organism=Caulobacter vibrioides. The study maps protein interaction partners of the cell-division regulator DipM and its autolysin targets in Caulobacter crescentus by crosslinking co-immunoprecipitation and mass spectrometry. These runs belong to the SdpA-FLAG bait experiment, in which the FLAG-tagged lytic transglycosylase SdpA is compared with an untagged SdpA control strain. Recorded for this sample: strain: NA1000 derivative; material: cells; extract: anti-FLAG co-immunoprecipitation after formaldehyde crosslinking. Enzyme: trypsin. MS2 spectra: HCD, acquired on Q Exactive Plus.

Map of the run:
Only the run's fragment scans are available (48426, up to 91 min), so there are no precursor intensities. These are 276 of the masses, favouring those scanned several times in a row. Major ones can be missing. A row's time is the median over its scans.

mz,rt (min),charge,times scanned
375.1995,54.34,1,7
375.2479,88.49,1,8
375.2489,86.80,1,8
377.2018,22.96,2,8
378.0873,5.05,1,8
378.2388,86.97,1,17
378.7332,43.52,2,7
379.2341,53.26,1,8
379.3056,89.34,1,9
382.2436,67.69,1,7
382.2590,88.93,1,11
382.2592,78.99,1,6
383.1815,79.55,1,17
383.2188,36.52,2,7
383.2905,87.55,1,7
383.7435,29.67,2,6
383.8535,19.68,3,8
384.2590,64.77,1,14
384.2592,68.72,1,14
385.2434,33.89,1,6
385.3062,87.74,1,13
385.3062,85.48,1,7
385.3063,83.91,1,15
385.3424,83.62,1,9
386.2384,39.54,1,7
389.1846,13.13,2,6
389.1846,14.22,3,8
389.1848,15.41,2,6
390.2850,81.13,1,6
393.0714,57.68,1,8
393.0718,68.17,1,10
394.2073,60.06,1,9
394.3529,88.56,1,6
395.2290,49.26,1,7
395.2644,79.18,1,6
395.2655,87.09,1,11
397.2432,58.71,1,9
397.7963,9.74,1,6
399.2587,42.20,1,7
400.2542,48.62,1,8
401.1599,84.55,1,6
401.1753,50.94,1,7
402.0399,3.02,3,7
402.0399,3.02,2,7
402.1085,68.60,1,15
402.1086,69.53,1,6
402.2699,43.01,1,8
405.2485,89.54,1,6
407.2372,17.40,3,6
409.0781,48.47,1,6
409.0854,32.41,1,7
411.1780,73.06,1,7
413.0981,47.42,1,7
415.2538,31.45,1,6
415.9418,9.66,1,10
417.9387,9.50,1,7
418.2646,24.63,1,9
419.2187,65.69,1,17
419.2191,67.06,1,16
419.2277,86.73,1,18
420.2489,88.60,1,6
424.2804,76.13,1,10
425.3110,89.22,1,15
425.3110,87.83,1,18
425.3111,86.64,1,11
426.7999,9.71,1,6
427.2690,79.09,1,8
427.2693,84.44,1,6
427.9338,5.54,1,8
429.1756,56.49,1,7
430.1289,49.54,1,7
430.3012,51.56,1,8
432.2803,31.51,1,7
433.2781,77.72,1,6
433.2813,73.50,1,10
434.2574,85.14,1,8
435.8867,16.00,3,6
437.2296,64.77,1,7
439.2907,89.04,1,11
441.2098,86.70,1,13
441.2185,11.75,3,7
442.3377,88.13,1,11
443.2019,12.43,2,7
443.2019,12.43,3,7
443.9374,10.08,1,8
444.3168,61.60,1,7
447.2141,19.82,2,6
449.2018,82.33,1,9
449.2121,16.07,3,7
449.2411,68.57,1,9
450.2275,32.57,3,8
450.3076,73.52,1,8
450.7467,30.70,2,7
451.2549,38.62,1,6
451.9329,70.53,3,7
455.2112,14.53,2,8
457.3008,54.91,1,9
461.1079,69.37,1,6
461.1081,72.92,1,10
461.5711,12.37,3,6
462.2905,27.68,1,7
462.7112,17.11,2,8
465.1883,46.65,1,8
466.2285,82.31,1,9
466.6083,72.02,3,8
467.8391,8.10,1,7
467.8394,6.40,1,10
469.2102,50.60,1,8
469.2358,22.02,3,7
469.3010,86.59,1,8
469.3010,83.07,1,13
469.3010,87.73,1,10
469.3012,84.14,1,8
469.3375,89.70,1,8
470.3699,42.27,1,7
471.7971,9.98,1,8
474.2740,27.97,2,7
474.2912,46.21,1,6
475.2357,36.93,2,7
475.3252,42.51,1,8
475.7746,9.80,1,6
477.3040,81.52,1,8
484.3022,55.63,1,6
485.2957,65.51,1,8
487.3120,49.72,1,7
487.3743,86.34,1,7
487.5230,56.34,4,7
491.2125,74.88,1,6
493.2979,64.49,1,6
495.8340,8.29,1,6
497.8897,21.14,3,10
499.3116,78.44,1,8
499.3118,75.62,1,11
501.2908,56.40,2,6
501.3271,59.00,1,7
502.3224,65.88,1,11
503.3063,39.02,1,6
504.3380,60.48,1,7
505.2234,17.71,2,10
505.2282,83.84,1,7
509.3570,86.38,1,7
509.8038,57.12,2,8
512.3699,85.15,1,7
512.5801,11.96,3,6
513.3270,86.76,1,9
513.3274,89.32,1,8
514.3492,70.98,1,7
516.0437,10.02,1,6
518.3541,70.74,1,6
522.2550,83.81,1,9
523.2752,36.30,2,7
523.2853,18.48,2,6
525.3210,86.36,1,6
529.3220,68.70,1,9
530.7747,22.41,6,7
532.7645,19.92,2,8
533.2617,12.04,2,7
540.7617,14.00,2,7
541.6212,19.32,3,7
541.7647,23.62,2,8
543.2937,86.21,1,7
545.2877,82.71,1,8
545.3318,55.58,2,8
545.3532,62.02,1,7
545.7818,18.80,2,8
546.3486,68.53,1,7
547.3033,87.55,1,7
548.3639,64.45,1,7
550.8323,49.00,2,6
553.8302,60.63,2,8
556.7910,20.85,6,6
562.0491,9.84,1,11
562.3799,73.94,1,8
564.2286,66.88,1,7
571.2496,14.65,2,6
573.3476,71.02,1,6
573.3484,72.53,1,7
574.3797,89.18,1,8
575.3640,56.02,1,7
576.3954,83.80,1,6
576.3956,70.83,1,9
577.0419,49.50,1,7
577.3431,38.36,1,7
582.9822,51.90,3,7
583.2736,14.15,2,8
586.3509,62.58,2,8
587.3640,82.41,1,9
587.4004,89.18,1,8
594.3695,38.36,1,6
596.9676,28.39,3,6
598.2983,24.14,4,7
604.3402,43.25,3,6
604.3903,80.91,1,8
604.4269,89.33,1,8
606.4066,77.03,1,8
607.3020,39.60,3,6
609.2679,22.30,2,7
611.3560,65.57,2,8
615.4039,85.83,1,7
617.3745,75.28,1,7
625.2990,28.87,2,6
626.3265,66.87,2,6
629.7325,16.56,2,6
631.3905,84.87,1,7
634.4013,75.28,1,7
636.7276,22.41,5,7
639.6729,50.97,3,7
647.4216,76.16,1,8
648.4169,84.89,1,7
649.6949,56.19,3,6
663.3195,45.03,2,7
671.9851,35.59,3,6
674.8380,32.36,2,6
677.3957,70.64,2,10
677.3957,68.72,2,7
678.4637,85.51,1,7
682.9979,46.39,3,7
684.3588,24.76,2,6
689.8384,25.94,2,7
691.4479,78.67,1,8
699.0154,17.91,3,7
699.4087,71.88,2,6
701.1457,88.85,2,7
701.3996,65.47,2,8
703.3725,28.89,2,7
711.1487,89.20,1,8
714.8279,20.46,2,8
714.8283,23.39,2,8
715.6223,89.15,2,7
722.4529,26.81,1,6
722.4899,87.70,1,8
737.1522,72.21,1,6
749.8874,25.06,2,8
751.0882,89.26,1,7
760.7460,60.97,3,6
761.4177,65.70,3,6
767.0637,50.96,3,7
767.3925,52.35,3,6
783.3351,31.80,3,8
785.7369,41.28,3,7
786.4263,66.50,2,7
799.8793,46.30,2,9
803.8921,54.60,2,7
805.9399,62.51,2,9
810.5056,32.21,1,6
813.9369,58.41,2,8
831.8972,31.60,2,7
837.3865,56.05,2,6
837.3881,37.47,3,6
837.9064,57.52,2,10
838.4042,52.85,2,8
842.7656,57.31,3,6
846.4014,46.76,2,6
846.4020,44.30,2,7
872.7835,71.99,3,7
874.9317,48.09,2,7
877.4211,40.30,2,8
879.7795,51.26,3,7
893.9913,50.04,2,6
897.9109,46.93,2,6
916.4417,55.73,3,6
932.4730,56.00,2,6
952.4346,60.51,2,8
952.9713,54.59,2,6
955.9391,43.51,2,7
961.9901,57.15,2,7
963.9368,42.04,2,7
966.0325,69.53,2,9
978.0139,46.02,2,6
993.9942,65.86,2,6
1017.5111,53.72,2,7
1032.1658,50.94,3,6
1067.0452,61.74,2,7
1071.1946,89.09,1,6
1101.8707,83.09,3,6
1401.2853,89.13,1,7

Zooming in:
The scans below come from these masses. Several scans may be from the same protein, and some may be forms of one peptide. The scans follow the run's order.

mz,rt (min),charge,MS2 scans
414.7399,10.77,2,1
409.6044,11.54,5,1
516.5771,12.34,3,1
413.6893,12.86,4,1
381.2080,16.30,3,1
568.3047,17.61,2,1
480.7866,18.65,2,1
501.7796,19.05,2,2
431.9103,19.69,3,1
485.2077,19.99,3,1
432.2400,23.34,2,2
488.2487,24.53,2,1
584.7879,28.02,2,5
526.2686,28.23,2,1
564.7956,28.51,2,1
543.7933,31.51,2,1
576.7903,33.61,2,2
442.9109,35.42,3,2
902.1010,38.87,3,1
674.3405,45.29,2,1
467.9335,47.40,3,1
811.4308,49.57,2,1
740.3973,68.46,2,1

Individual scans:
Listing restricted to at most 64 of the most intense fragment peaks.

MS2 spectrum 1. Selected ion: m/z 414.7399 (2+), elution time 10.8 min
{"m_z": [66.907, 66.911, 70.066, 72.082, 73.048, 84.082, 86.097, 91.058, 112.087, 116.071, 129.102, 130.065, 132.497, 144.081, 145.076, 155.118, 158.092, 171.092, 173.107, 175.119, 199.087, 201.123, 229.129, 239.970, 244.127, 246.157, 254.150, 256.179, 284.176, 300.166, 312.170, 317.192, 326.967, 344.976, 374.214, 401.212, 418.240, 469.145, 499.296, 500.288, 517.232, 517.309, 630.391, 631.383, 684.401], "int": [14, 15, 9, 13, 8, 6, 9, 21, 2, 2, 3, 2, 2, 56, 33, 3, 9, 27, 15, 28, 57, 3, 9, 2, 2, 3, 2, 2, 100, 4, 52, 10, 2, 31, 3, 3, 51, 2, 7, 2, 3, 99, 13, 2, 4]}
Match: none found

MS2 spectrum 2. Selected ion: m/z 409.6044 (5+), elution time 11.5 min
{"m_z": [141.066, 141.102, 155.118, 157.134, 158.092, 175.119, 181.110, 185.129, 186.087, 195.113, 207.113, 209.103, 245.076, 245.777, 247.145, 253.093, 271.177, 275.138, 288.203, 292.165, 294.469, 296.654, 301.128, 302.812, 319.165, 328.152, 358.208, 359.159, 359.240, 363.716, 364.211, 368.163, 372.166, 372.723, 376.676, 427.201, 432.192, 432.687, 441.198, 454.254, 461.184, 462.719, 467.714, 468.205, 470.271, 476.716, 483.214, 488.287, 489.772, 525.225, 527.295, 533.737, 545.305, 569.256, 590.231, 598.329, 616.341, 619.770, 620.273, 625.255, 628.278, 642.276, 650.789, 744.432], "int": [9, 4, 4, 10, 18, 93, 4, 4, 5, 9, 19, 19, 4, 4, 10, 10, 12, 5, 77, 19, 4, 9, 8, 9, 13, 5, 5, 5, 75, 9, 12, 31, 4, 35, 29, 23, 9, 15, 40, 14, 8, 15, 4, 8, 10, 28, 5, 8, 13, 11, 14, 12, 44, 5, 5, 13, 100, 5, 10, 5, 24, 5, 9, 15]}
Match: KYHAHDEANAYKAGEAIR
Confidence: 99%
Other candidates: nothing close
Source protein: Small ribosomal subunit protein uS17 (rpsQ, B8H4E3)
Ions assigned: internal AI-CO 157.134; y1-NH3 158.092; y1 175.119; internal HA-CO 181.110; internal AI 185.129; internal AN 186.087; internal HA 209.103; internal DE 245.076; internal HD 253.093; y2-NH3 271.177; b2-NH3 275.138; y2 288.203; b2 292.165; b7(3+) 294.469; internal YH 301.128; b5(2+) 319.165; y3 359.240; y7-H2O(2+) 363.716; y7-NH3(2+) 364.211; b6-NH3(2+) 368.163; internal YHA 372.166; y7(2+) 372.723; b6(2+) 376.676; b7-H2O(2+) 432.192; b7-NH3(2+) 432.687; b7(2+) 441.198; y8(2+) 454.254; b8-H2O(2+) 467.714; b8-NH3(2+) 468.205; y4-H2O 470.271; b8(2+) 476.716; y4 488.287; y9(2+) 489.772; b9-NH3(2+) 525.225; y5-H2O 527.295; b9(2+) 533.737; y5 545.305; b10(2+) 569.256; y6-H2O 598.329; y6 616.341; b11-NH3(2+) 642.276; b11(2+) 650.789; y7 744.432

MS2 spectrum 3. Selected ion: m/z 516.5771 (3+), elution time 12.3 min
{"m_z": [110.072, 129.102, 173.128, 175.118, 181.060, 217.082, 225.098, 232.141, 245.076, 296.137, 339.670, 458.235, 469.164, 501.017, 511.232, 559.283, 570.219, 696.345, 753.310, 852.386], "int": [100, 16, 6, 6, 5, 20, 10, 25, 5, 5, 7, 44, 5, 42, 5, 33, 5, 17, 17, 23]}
Match: DESHAVNVHTPEGR
Confidence: 99%
Other candidates: nothing close
Source protein: 2-dehydro-3-deoxygluconokinase (CCNA_01110, A0A0H3C5K3)
Ions assigned: imm. H 110.072; y1 175.118; a2 217.082; internal SH 225.098; y2 232.141; b2 245.076; internal SHA 296.137; y6-H2O(2+) 339.670; y4 458.235; b4 469.164; y5 559.283; y6 696.345; b7 753.310; b8 852.386

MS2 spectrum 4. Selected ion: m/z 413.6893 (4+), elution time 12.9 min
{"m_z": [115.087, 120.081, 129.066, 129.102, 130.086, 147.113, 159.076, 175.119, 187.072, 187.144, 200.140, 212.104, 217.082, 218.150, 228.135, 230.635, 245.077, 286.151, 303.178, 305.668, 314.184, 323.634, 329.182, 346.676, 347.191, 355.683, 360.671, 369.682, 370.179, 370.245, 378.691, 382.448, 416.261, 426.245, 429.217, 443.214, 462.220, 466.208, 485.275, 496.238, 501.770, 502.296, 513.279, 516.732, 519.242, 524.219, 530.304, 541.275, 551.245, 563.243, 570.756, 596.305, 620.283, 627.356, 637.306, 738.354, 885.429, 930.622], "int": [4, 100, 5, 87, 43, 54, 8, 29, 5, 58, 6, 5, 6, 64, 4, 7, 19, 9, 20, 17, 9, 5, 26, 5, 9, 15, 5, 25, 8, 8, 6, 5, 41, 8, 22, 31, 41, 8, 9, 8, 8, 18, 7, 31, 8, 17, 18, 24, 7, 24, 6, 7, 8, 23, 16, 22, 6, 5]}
Match: TLDRDHFM[Oxidation]SADEAK
Confidence: 99%
Other candidates: nothing close
Source protein: ATP-dependent Clp protease proteolytic subunit (clpP, B8GX16)
Ions assigned: imm. F 120.081; y1-H2O 129.102; y1-NH3 130.086; y1 147.113; internal SA 159.076; internal AD 187.072; a2 187.144; y2-H2O 200.140; internal DE-CO 217.082; y2 218.150; internal DE 245.077; y3-H2O 329.182; y3 347.191; b6-H2O(2+) 360.671; b6(2+) 369.682; b7(2+) 443.214; y4 462.220; b8(2+) 516.732; internal DRDH 524.219; b9-H2O(2+) 551.245; y6 620.283; b6 738.354; b7 885.429

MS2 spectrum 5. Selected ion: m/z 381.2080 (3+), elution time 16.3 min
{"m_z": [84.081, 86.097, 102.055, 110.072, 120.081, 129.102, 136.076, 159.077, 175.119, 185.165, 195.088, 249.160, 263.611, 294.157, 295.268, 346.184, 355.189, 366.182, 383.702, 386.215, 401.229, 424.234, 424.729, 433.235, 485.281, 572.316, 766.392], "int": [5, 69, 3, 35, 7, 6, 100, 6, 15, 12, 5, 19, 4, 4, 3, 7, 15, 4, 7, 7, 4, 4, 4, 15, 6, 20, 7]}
Match: YLVGHSVGGPR
Confidence: 99%
Other candidates: nothing close
Source protein: Polysaccharide autokinase-related protein hfsB (hfsB, A0A0H3CAV0)
Ions assigned: imm. L/I 86.097; imm. H 110.072; imm. Y 136.076; y1 175.119; internal GH 195.088; a2 249.160; internal VGH 294.157; y7-H2O(2+) 346.184; y7(2+) 355.189; y8(2+) 383.702; y4 386.215; y9-H2O(2+) 424.234; y9-NH3(2+) 424.729; y9(2+) 433.235; y5 485.281; y6 572.316; y8 766.392

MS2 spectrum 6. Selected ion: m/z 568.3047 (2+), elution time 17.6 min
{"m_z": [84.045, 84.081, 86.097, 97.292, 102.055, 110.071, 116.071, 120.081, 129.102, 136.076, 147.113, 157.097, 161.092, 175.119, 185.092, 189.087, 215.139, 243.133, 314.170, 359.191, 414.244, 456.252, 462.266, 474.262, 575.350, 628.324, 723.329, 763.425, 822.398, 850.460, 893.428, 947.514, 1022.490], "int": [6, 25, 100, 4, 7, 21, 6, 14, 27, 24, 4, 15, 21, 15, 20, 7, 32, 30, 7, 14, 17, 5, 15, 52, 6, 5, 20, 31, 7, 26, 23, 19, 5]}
Match: TSPSSTLTVSR
Confidence: 90%
Other candidates: nothing close
Source protein: M23 family peptidoglycan-specific endopeptidase LdpD (ldpD, A0A0H3CBH6)
Ions assigned: imm. L/I 86.097; internal SP-CO 157.097; a2 161.092; y1 175.119; internal SP 185.092; b2 189.087; internal TL 215.139; y4 462.266; y9(2+) 474.262; y5 575.350; y7 763.425; y8 850.460; y9 947.514
Probable co-eluting peptide: IEAVYNSPDK (2+, m/z 568.28): y1 147.113; b2 243.133; b3 314.170; y3 359.191; y6 723.329; y7 822.398

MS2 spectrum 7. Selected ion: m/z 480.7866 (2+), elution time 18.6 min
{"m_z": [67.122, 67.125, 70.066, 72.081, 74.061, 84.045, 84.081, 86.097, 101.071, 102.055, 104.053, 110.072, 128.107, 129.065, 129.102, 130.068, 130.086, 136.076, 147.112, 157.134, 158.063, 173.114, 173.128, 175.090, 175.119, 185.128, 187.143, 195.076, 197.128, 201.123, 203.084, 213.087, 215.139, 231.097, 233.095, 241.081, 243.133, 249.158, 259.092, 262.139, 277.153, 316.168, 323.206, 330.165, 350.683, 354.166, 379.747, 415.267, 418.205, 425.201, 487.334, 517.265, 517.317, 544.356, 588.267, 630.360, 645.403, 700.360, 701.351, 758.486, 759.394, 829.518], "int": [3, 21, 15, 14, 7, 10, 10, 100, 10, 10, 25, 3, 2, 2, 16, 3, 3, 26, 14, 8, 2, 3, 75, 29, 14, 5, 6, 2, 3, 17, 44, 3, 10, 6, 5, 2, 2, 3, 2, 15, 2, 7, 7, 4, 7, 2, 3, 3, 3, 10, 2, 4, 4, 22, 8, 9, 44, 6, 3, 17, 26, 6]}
Match: MAITGAIRK
Confidence: 99%
Other candidates: nothing close
Source protein: Fructose-1,6-bisphosphate aldolase (CCNA_03360, A0A0H3CBD8)
Ions assigned: imm. T 74.061; imm. K-NH3 84.081; imm. L/I 86.097; internal GA-CO 101.071; imm. M 104.053; internal GA 129.065; y1-H2O 129.102; y1-NH3 130.086; y1 147.112; internal AI-CO 157.134; a2 175.090; internal AI 185.128; internal IT-CO 187.143; internal IT-H2O 197.128; b2 203.084; internal IT 215.139; b3 316.168; y6(2+) 323.206; y7(2+) 379.747; y8(2+) 415.267; y4 487.334; y5 544.356; y6 645.403; y7 758.486; y8 829.518

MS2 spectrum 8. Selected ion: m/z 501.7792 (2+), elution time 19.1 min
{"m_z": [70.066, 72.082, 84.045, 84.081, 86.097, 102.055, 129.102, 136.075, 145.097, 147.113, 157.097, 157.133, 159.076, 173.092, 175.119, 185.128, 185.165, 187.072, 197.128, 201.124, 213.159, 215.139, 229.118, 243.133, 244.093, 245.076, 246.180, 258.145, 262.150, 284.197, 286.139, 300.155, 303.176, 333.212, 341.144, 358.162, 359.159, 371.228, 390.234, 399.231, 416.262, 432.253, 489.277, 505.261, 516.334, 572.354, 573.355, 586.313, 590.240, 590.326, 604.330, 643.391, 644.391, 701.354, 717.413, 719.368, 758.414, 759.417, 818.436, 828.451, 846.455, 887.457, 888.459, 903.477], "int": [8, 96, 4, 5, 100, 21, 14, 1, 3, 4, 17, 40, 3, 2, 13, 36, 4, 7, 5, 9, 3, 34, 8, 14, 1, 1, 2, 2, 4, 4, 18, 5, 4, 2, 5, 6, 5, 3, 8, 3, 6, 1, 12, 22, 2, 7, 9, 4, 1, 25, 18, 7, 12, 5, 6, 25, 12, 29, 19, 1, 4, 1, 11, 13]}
Match: ALVETGAVSR
Confidence: 90%
Other candidates: nothing close
Source protein: Periplasmic multidrug efflux lipoprotein (CCNA_00851, A0A0H3C5Q7)
Ions assigned: imm. V 72.082; imm. E-H2O 84.045; imm. L/I 86.097; imm. E 102.055; a2 157.133; internal TG 159.076; y1 175.119; b2 185.128; internal LV-CO 185.165; internal VE-CO 201.124; internal LV 213.159; internal VE 229.118; internal AVS 258.145; y2 262.150; b3 284.197; y4 432.253; y5 489.277; y6 590.326; y7-H2O 701.354; y7 719.368; y8 818.436; b9 828.451

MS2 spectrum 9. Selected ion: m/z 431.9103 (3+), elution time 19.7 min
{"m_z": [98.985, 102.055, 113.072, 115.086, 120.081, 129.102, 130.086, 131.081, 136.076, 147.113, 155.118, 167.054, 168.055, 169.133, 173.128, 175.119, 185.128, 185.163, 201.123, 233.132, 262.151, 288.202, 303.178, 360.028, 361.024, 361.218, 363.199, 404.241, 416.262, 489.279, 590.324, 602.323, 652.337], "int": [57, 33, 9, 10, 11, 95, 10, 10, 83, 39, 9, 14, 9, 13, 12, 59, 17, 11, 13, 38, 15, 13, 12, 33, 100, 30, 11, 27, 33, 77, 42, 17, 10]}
Compared with scan 8, this peptide measures about 291.17 Da heavier. Recurring here: that scan's y1, y2, y5 and y6.
Match: YKALVETGAVSR
Confidence: 99%
Other candidates: nothing close
Source protein: Periplasmic multidrug efflux lipoprotein (CCNA_00851, A0A0H3C5Q7)
Ions assigned: imm. E 102.055; imm. Y 136.076; y1 175.119; y2 262.151; y3 361.218; b3 363.199; y5 489.279; y6 590.324

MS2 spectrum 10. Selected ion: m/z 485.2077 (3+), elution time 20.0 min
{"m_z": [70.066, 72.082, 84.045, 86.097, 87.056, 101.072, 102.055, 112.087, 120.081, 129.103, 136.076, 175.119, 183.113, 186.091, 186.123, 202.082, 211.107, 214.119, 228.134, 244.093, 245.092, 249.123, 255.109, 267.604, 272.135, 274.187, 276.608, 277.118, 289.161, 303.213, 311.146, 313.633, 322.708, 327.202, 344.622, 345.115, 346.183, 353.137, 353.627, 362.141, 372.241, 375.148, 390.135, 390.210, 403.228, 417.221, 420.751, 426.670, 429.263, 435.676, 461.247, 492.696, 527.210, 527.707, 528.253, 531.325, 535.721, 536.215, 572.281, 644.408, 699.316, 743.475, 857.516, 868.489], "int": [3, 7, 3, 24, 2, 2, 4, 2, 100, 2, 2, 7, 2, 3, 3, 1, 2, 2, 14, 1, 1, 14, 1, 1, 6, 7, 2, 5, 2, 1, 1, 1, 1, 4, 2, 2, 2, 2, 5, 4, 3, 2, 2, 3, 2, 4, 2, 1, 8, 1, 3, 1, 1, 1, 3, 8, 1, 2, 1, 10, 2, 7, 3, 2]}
Match: unknown
A peptide near this m/z would explain some peaks: INVIKEVR (2+, m/z 485.80): y1 175.119; b2 228.134; y2 274.187; b3 327.202; y3 403.228; y4 531.325; y5 644.408; y6 743.475; y7 857.516

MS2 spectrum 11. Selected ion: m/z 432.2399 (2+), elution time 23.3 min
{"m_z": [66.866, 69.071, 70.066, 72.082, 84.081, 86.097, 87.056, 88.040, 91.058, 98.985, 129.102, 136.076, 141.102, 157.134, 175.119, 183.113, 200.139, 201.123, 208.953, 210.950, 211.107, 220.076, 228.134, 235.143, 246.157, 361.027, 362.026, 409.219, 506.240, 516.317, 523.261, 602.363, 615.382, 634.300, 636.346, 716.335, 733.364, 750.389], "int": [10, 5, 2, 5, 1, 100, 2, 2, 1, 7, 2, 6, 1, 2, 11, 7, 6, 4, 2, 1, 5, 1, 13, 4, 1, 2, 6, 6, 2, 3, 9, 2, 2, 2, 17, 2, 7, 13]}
Match: INLNYAR
Confidence: 99%
Other candidates: nothing close
Source protein: Periplasmic multidrug efflux lipoprotein (CCNA_00851, A0A0H3C5Q7)
Ions assigned: imm. L/I 86.097; imm. N 87.056; imm. Y 136.076; y1 175.119; a2 200.139; b2-NH3 211.107; b2 228.134; y2 246.157; y3 409.219; y4-NH3 506.240; y4 523.261; y5 636.346; y6-NH3 733.364; y6 750.389

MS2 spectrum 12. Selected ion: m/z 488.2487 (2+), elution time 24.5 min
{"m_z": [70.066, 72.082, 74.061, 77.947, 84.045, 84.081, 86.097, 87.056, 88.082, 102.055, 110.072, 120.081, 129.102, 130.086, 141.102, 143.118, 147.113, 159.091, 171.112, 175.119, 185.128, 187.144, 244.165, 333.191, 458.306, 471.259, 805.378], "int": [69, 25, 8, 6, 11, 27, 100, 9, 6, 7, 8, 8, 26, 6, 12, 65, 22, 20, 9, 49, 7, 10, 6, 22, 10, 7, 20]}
Match: unknown

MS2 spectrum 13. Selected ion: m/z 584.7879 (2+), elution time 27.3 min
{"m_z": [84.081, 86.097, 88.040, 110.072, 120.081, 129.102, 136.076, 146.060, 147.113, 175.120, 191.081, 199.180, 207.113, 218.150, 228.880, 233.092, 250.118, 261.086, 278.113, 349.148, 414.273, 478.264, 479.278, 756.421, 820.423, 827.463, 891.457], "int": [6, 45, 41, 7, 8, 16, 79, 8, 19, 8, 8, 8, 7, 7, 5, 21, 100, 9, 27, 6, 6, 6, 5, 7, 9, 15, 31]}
Match: NYANDIM[Oxidation]LAK
Confidence: 99%
Other candidates: nothing close
Source protein: Fructose-1,6-bisphosphate aldolase (CCNA_03360, A0A0H3CBD8)
Ions assigned: imm. K-NH3 84.081; imm. L/I 86.097; imm. D 88.040; y1-H2O 129.102; imm. Y 136.076; y1 147.113; y2 218.150; a2 250.118; b2-NH3 261.086; b2 278.113; b3 349.148; y4-CH4SO 414.273; y4 478.264; y7-CH4SO 756.421; y7 820.423; y8-CH4SO 827.463; y8 891.457

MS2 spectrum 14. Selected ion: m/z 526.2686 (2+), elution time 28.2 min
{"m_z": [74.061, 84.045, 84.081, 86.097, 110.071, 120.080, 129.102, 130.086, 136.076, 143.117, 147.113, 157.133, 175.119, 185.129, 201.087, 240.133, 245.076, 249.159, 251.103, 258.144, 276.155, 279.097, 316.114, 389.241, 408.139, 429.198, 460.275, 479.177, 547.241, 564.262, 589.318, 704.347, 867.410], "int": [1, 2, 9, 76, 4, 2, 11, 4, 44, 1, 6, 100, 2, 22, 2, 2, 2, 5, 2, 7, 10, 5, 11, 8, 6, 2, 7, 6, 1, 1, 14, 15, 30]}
Match: ALYDEALEK
Confidence: 99%
Other candidates: nothing close
Source protein: Acetyltransferase, GNAT family (CCNA_00859, A0A0H3C7Z7)
Ions assigned: imm. E-H2O 84.045; imm. K-NH3 84.081; imm. L/I 86.097; y1-H2O 129.102; y1-NH3 130.086; imm. Y 136.076; y1 147.113; a2 157.133; b2 185.129; internal EA 201.087; internal DE 245.076; internal YD-CO 251.103; y2-H2O 258.144; y2 276.155; internal YD 279.097; internal DEA 316.114; y3 389.241; internal YDE 408.139; internal DEAL 429.198; y4 460.275; internal YDEA 479.177; y5 589.318; y6 704.347; y7 867.410

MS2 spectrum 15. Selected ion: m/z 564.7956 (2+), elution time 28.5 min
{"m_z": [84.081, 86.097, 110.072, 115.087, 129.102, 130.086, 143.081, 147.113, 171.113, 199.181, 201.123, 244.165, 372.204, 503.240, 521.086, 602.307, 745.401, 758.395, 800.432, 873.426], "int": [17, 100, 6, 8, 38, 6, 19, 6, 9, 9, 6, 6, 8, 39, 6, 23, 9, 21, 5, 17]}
Match: AALDGVVPAC[Carbamidomethyl]R
Confidence: 99%
Other candidates: nothing close
Source protein: 2-dehydro-3-deoxygluconokinase (CCNA_01110, A0A0H3C5K3)
Ions assigned: imm. L/I 86.097; a2 115.087; b2 143.081; y4 503.240; y5 602.307; y7 758.395; y8 873.426

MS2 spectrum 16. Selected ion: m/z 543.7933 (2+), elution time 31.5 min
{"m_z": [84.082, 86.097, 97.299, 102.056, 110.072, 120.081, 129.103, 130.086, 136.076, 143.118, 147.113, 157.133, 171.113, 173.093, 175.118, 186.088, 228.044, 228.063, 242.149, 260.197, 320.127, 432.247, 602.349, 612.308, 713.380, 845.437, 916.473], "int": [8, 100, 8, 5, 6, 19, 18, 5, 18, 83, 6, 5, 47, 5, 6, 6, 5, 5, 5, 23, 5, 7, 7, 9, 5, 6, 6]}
Match: GLANEGLGDLK
Confidence: 99%
Other candidates: nothing close
Source protein: PilF-related tetratricopeptide repeat protein (CCNA_02111, A0A0H3C9T5)
Ions assigned: imm. K-NH3 84.082; imm. L/I 86.097; imm. E 102.056; y1-H2O 129.103; y1-NH3 130.086; a2 143.118; y1 147.113; b2 171.113; internal AN 186.088; b3 242.149; y2 260.197; y4 432.247; y6 602.349; y7-H2O 713.380; y8 845.437; y9 916.473

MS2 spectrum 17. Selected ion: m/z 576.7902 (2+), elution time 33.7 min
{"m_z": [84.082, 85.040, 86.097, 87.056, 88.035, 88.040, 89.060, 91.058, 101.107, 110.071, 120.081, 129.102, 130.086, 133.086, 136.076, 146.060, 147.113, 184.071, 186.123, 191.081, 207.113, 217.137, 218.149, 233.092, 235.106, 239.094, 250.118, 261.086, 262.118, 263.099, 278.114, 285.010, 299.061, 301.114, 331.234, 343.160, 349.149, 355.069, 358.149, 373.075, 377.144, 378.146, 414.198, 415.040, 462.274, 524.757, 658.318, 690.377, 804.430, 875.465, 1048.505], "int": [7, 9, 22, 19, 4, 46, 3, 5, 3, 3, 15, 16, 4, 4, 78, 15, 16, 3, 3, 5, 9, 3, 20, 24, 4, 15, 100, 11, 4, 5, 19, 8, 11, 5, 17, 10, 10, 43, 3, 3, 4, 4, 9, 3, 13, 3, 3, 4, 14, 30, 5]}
Relative to scan 13, this peptide measures about 16.00 Da lighter. The peaks in common include scan 13's b2, b3, y1 and y2. Shifted by that mass: that scan's y4 to 462.274, y7 to 804.430, y8 to 875.465.
Match: NYANDIMLAK
Confidence: 99%
Other candidates: nothing close
Source protein: Fructose-1,6-bisphosphate aldolase (CCNA_03360, A0A0H3CBD8)
Ions assigned: imm. K-NH3 84.082; imm. L/I 86.097; a1 87.056; imm. D 88.040; imm. K 101.107; y1-H2O 129.102; y1-NH3 130.086; imm. Y 136.076; y1 147.113; internal YA-CO 207.113; y2 218.149; internal YA 235.106; a2 250.118; b2-NH3 261.086; b2 278.114; internal AND 301.114; y3 331.234; internal NDI 343.160; b3 349.149; internal ANDI 414.198; y4 462.274; y6 690.377; y7 804.430; y8 875.465

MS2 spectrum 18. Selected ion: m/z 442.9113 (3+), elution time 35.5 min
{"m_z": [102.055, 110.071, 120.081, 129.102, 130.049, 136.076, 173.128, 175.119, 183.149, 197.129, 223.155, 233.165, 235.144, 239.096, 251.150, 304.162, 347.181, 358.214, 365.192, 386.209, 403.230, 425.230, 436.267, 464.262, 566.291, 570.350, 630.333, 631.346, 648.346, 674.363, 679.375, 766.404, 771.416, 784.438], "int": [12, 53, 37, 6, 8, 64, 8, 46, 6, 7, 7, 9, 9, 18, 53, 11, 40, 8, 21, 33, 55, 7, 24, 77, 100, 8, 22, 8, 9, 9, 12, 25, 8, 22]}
Match: HLNVPSIYVER
Confidence: 99%
Other candidates: nothing close
Source protein: Orotate phosphoribosyltransferase (pyrE, B8H621)
Ions assigned: imm. E 102.055; imm. H 110.071; imm. Y 136.076; y1 175.119; internal VP 197.129; a2 223.155; b2 251.150; y2 304.162; b3-H2O 347.181; b3 365.192; y3 403.230; a4 436.267; b4 464.262; y4 566.291; b6-H2O 630.333; b6 648.346; y5 679.375; y6 766.404

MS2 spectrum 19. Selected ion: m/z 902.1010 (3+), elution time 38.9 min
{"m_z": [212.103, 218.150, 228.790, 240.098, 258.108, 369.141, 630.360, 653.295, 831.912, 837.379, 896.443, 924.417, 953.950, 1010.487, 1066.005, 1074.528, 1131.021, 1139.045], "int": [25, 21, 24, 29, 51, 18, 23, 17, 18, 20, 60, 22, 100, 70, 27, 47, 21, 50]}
Match: GLEQEQLDEAC[Carbamidomethyl]GDSSTRLPSGLSVR
Confidence: 90%
Other candidates: nothing close
Source protein: Pentapeptide repeats containing protein (CCNA_01968, A0A0H3CAS8)
Ions assigned: internal EQ-H2O 240.098; internal EQ 258.108; y12(2+) 630.360; y16(2+) 831.912; y17(2+) 896.443; y18(2+) 953.950; y19(2+) 1010.487; y20-NH3(2+) 1066.005; y20(2+) 1074.528; y21(2+) 1139.045

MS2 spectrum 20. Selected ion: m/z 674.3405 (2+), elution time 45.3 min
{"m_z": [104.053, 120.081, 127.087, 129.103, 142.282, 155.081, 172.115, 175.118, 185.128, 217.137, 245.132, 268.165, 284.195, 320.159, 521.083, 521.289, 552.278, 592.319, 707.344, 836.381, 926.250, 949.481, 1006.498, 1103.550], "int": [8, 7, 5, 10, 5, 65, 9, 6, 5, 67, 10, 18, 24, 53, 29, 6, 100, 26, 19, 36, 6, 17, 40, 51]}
Match: MIPGLEDAQFAR
Confidence: 99%
Other candidates: nothing close
Source protein: Methylenetetrahydrofolate--tRNA-(uracil-5-)-methyltransferase TrmFO (trmFO, Q9A566)
Ions assigned: imm. M 104.053; imm. F 120.081; internal PG-CO 127.087; internal PG 155.081; y1 175.118; a2 217.137; b2 245.132; internal IPG 268.165; y4 521.289; y10(2+) 552.278; y5 592.319; y6 707.344; y7 836.381; y8 949.481; y9 1006.498; y10 1103.550

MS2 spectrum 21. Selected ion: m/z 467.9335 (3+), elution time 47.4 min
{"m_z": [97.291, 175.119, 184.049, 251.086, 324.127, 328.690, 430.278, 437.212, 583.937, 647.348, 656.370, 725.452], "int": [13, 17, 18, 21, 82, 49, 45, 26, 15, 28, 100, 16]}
Match: DAHLPIVPEALAR
Confidence: 99%
Other candidates: nothing close
Source protein: Acetyltransferase, GNAT family (CCNA_00859, A0A0H3C7Z7)
Ions assigned: y1 175.119; b3 324.127; y6(2+) 328.690; y4 430.278; b4 437.212; b6 647.348; y6 656.370

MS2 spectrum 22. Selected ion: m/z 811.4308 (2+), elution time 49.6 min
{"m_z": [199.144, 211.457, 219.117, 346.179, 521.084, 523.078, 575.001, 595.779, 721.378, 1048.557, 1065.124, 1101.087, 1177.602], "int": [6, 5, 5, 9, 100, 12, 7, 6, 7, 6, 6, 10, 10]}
Match: VVM[Oxidation]VEDIVTTGLSSR
Confidence: 90%
Other candidates: nothing close
Source protein: Orotate phosphoribosyltransferase (pyrE, B8H621)
Ions assigned: b2 199.144; b3 346.179; y7 721.378; y10 1048.557; y11 1177.602

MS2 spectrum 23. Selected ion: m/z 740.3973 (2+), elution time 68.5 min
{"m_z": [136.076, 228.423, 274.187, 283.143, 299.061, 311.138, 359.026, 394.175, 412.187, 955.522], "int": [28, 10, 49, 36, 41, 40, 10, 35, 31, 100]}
Match: YFTLPGADLLDVR
Confidence: 90%
Other candidates: nothing close
Source protein: Uncharacterized protein (CCNA_01084, A0A0H3C8L3)
Ions assigned: imm. Y 136.076; y2 274.187; a2 283.143; b2 311.138; b3-H2O 394.175; b3 412.187; y9 955.522

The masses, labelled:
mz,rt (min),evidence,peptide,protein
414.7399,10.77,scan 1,unlabelled,-
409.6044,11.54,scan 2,KYHAHDEANAYKAGEAIR,rpsQ
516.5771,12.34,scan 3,DESHAVNVHTPEGR,2-dehydro-3-deoxygluconokinase (A0A0H3C5K3)
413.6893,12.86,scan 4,TLDRDHFM[Oxidation]SADEAK,clpP
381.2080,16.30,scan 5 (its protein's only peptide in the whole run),YLVGHSVGGPR,hfsB (rests on one peptide)
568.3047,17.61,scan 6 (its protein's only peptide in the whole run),TSPSSTLTVSR,ldpD (rests on one peptide)
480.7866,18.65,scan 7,MAITGAIRK,"Fructose-1,6-bisphosphate aldolase (A0A0H3CBD8)"
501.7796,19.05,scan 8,ALVETGAVSR,Periplasmic multidrug efflux lipoprotein (A0A0H3C5Q7)
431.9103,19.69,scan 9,YKALVETGAVSR,Periplasmic multidrug efflux lipoprotein (A0A0H3C5Q7)
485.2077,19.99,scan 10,unlabelled,-
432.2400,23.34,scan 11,INLNYAR,Periplasmic multidrug efflux lipoprotein (A0A0H3C5Q7)
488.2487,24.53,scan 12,unlabelled,-
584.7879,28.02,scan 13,NYANDIM[Oxidation]LAK,"Fructose-1,6-bisphosphate aldolase (A0A0H3CBD8)"
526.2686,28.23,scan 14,ALYDEALEK,"Acetyltransferase, GNAT family (A0A0H3C7Z7)"
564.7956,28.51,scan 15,AALDGVVPAC[Carbamidomethyl]R,2-dehydro-3-deoxygluconokinase (A0A0H3C5K3)
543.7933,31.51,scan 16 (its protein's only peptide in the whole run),GLANEGLGDLK,PilF-related tetratricopeptide repeat protein (A0A0H3C9T5) (rests on one peptide)
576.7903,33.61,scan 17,NYANDIMLAK,"Fructose-1,6-bisphosphate aldolase (A0A0H3CBD8)"
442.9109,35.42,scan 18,HLNVPSIYVER,pyrE
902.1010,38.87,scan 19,GLEQEQLDEAC[Carbamidomethyl]GDSSTRLPSGLSVR,Pentapeptide repeats containing protein (A0A0H3CAS8)
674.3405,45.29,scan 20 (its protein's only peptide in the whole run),MIPGLEDAQFAR,trmFO (rests on one peptide)
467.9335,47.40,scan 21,DAHLPIVPEALAR,"Acetyltransferase, GNAT family (A0A0H3C7Z7)"
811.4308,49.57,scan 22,VVM[Oxidation]VEDIVTTGLSSR,pyrE
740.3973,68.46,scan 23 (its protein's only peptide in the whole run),YFTLPGADLLDVR,Uncharacterized protein (A0A0H3C8L3) (rests on one peptide)

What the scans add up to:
- Scans 3 and 15: 2 peptides of 2-dehydro-3-deoxygluconokinase (CCNA_01110, A0A0H3C5K3). These scans cover residues 183-193 and 228-241 of its 308 residues.
- Scans 7, 13 and 17: 2 peptides of Fructose-1,6-bisphosphate aldolase (CCNA_03360, A0A0H3CBD8). These scans cover residues 55-64 and 282-290 of its 363 residues.
- Scans 8, 9 and 11: 3 peptides of Periplasmic multidrug efflux lipoprotein (CCNA_00851, A0A0H3C5Q7). These scans cover residues 131-142 and 171-177 of its 388 residues.
- Scans 14 and 21: 2 peptides of Acetyltransferase, GNAT family (CCNA_00859, A0A0H3C7Z7). These scans cover residues 25-33 and 155-167 of its 295 residues.
- Scans 18 and 22: 2 peptides of Orotate phosphoribosyltransferase (pyrE, B8H621). These scans cover residues 83-93 and 112-126 of its 194 residues.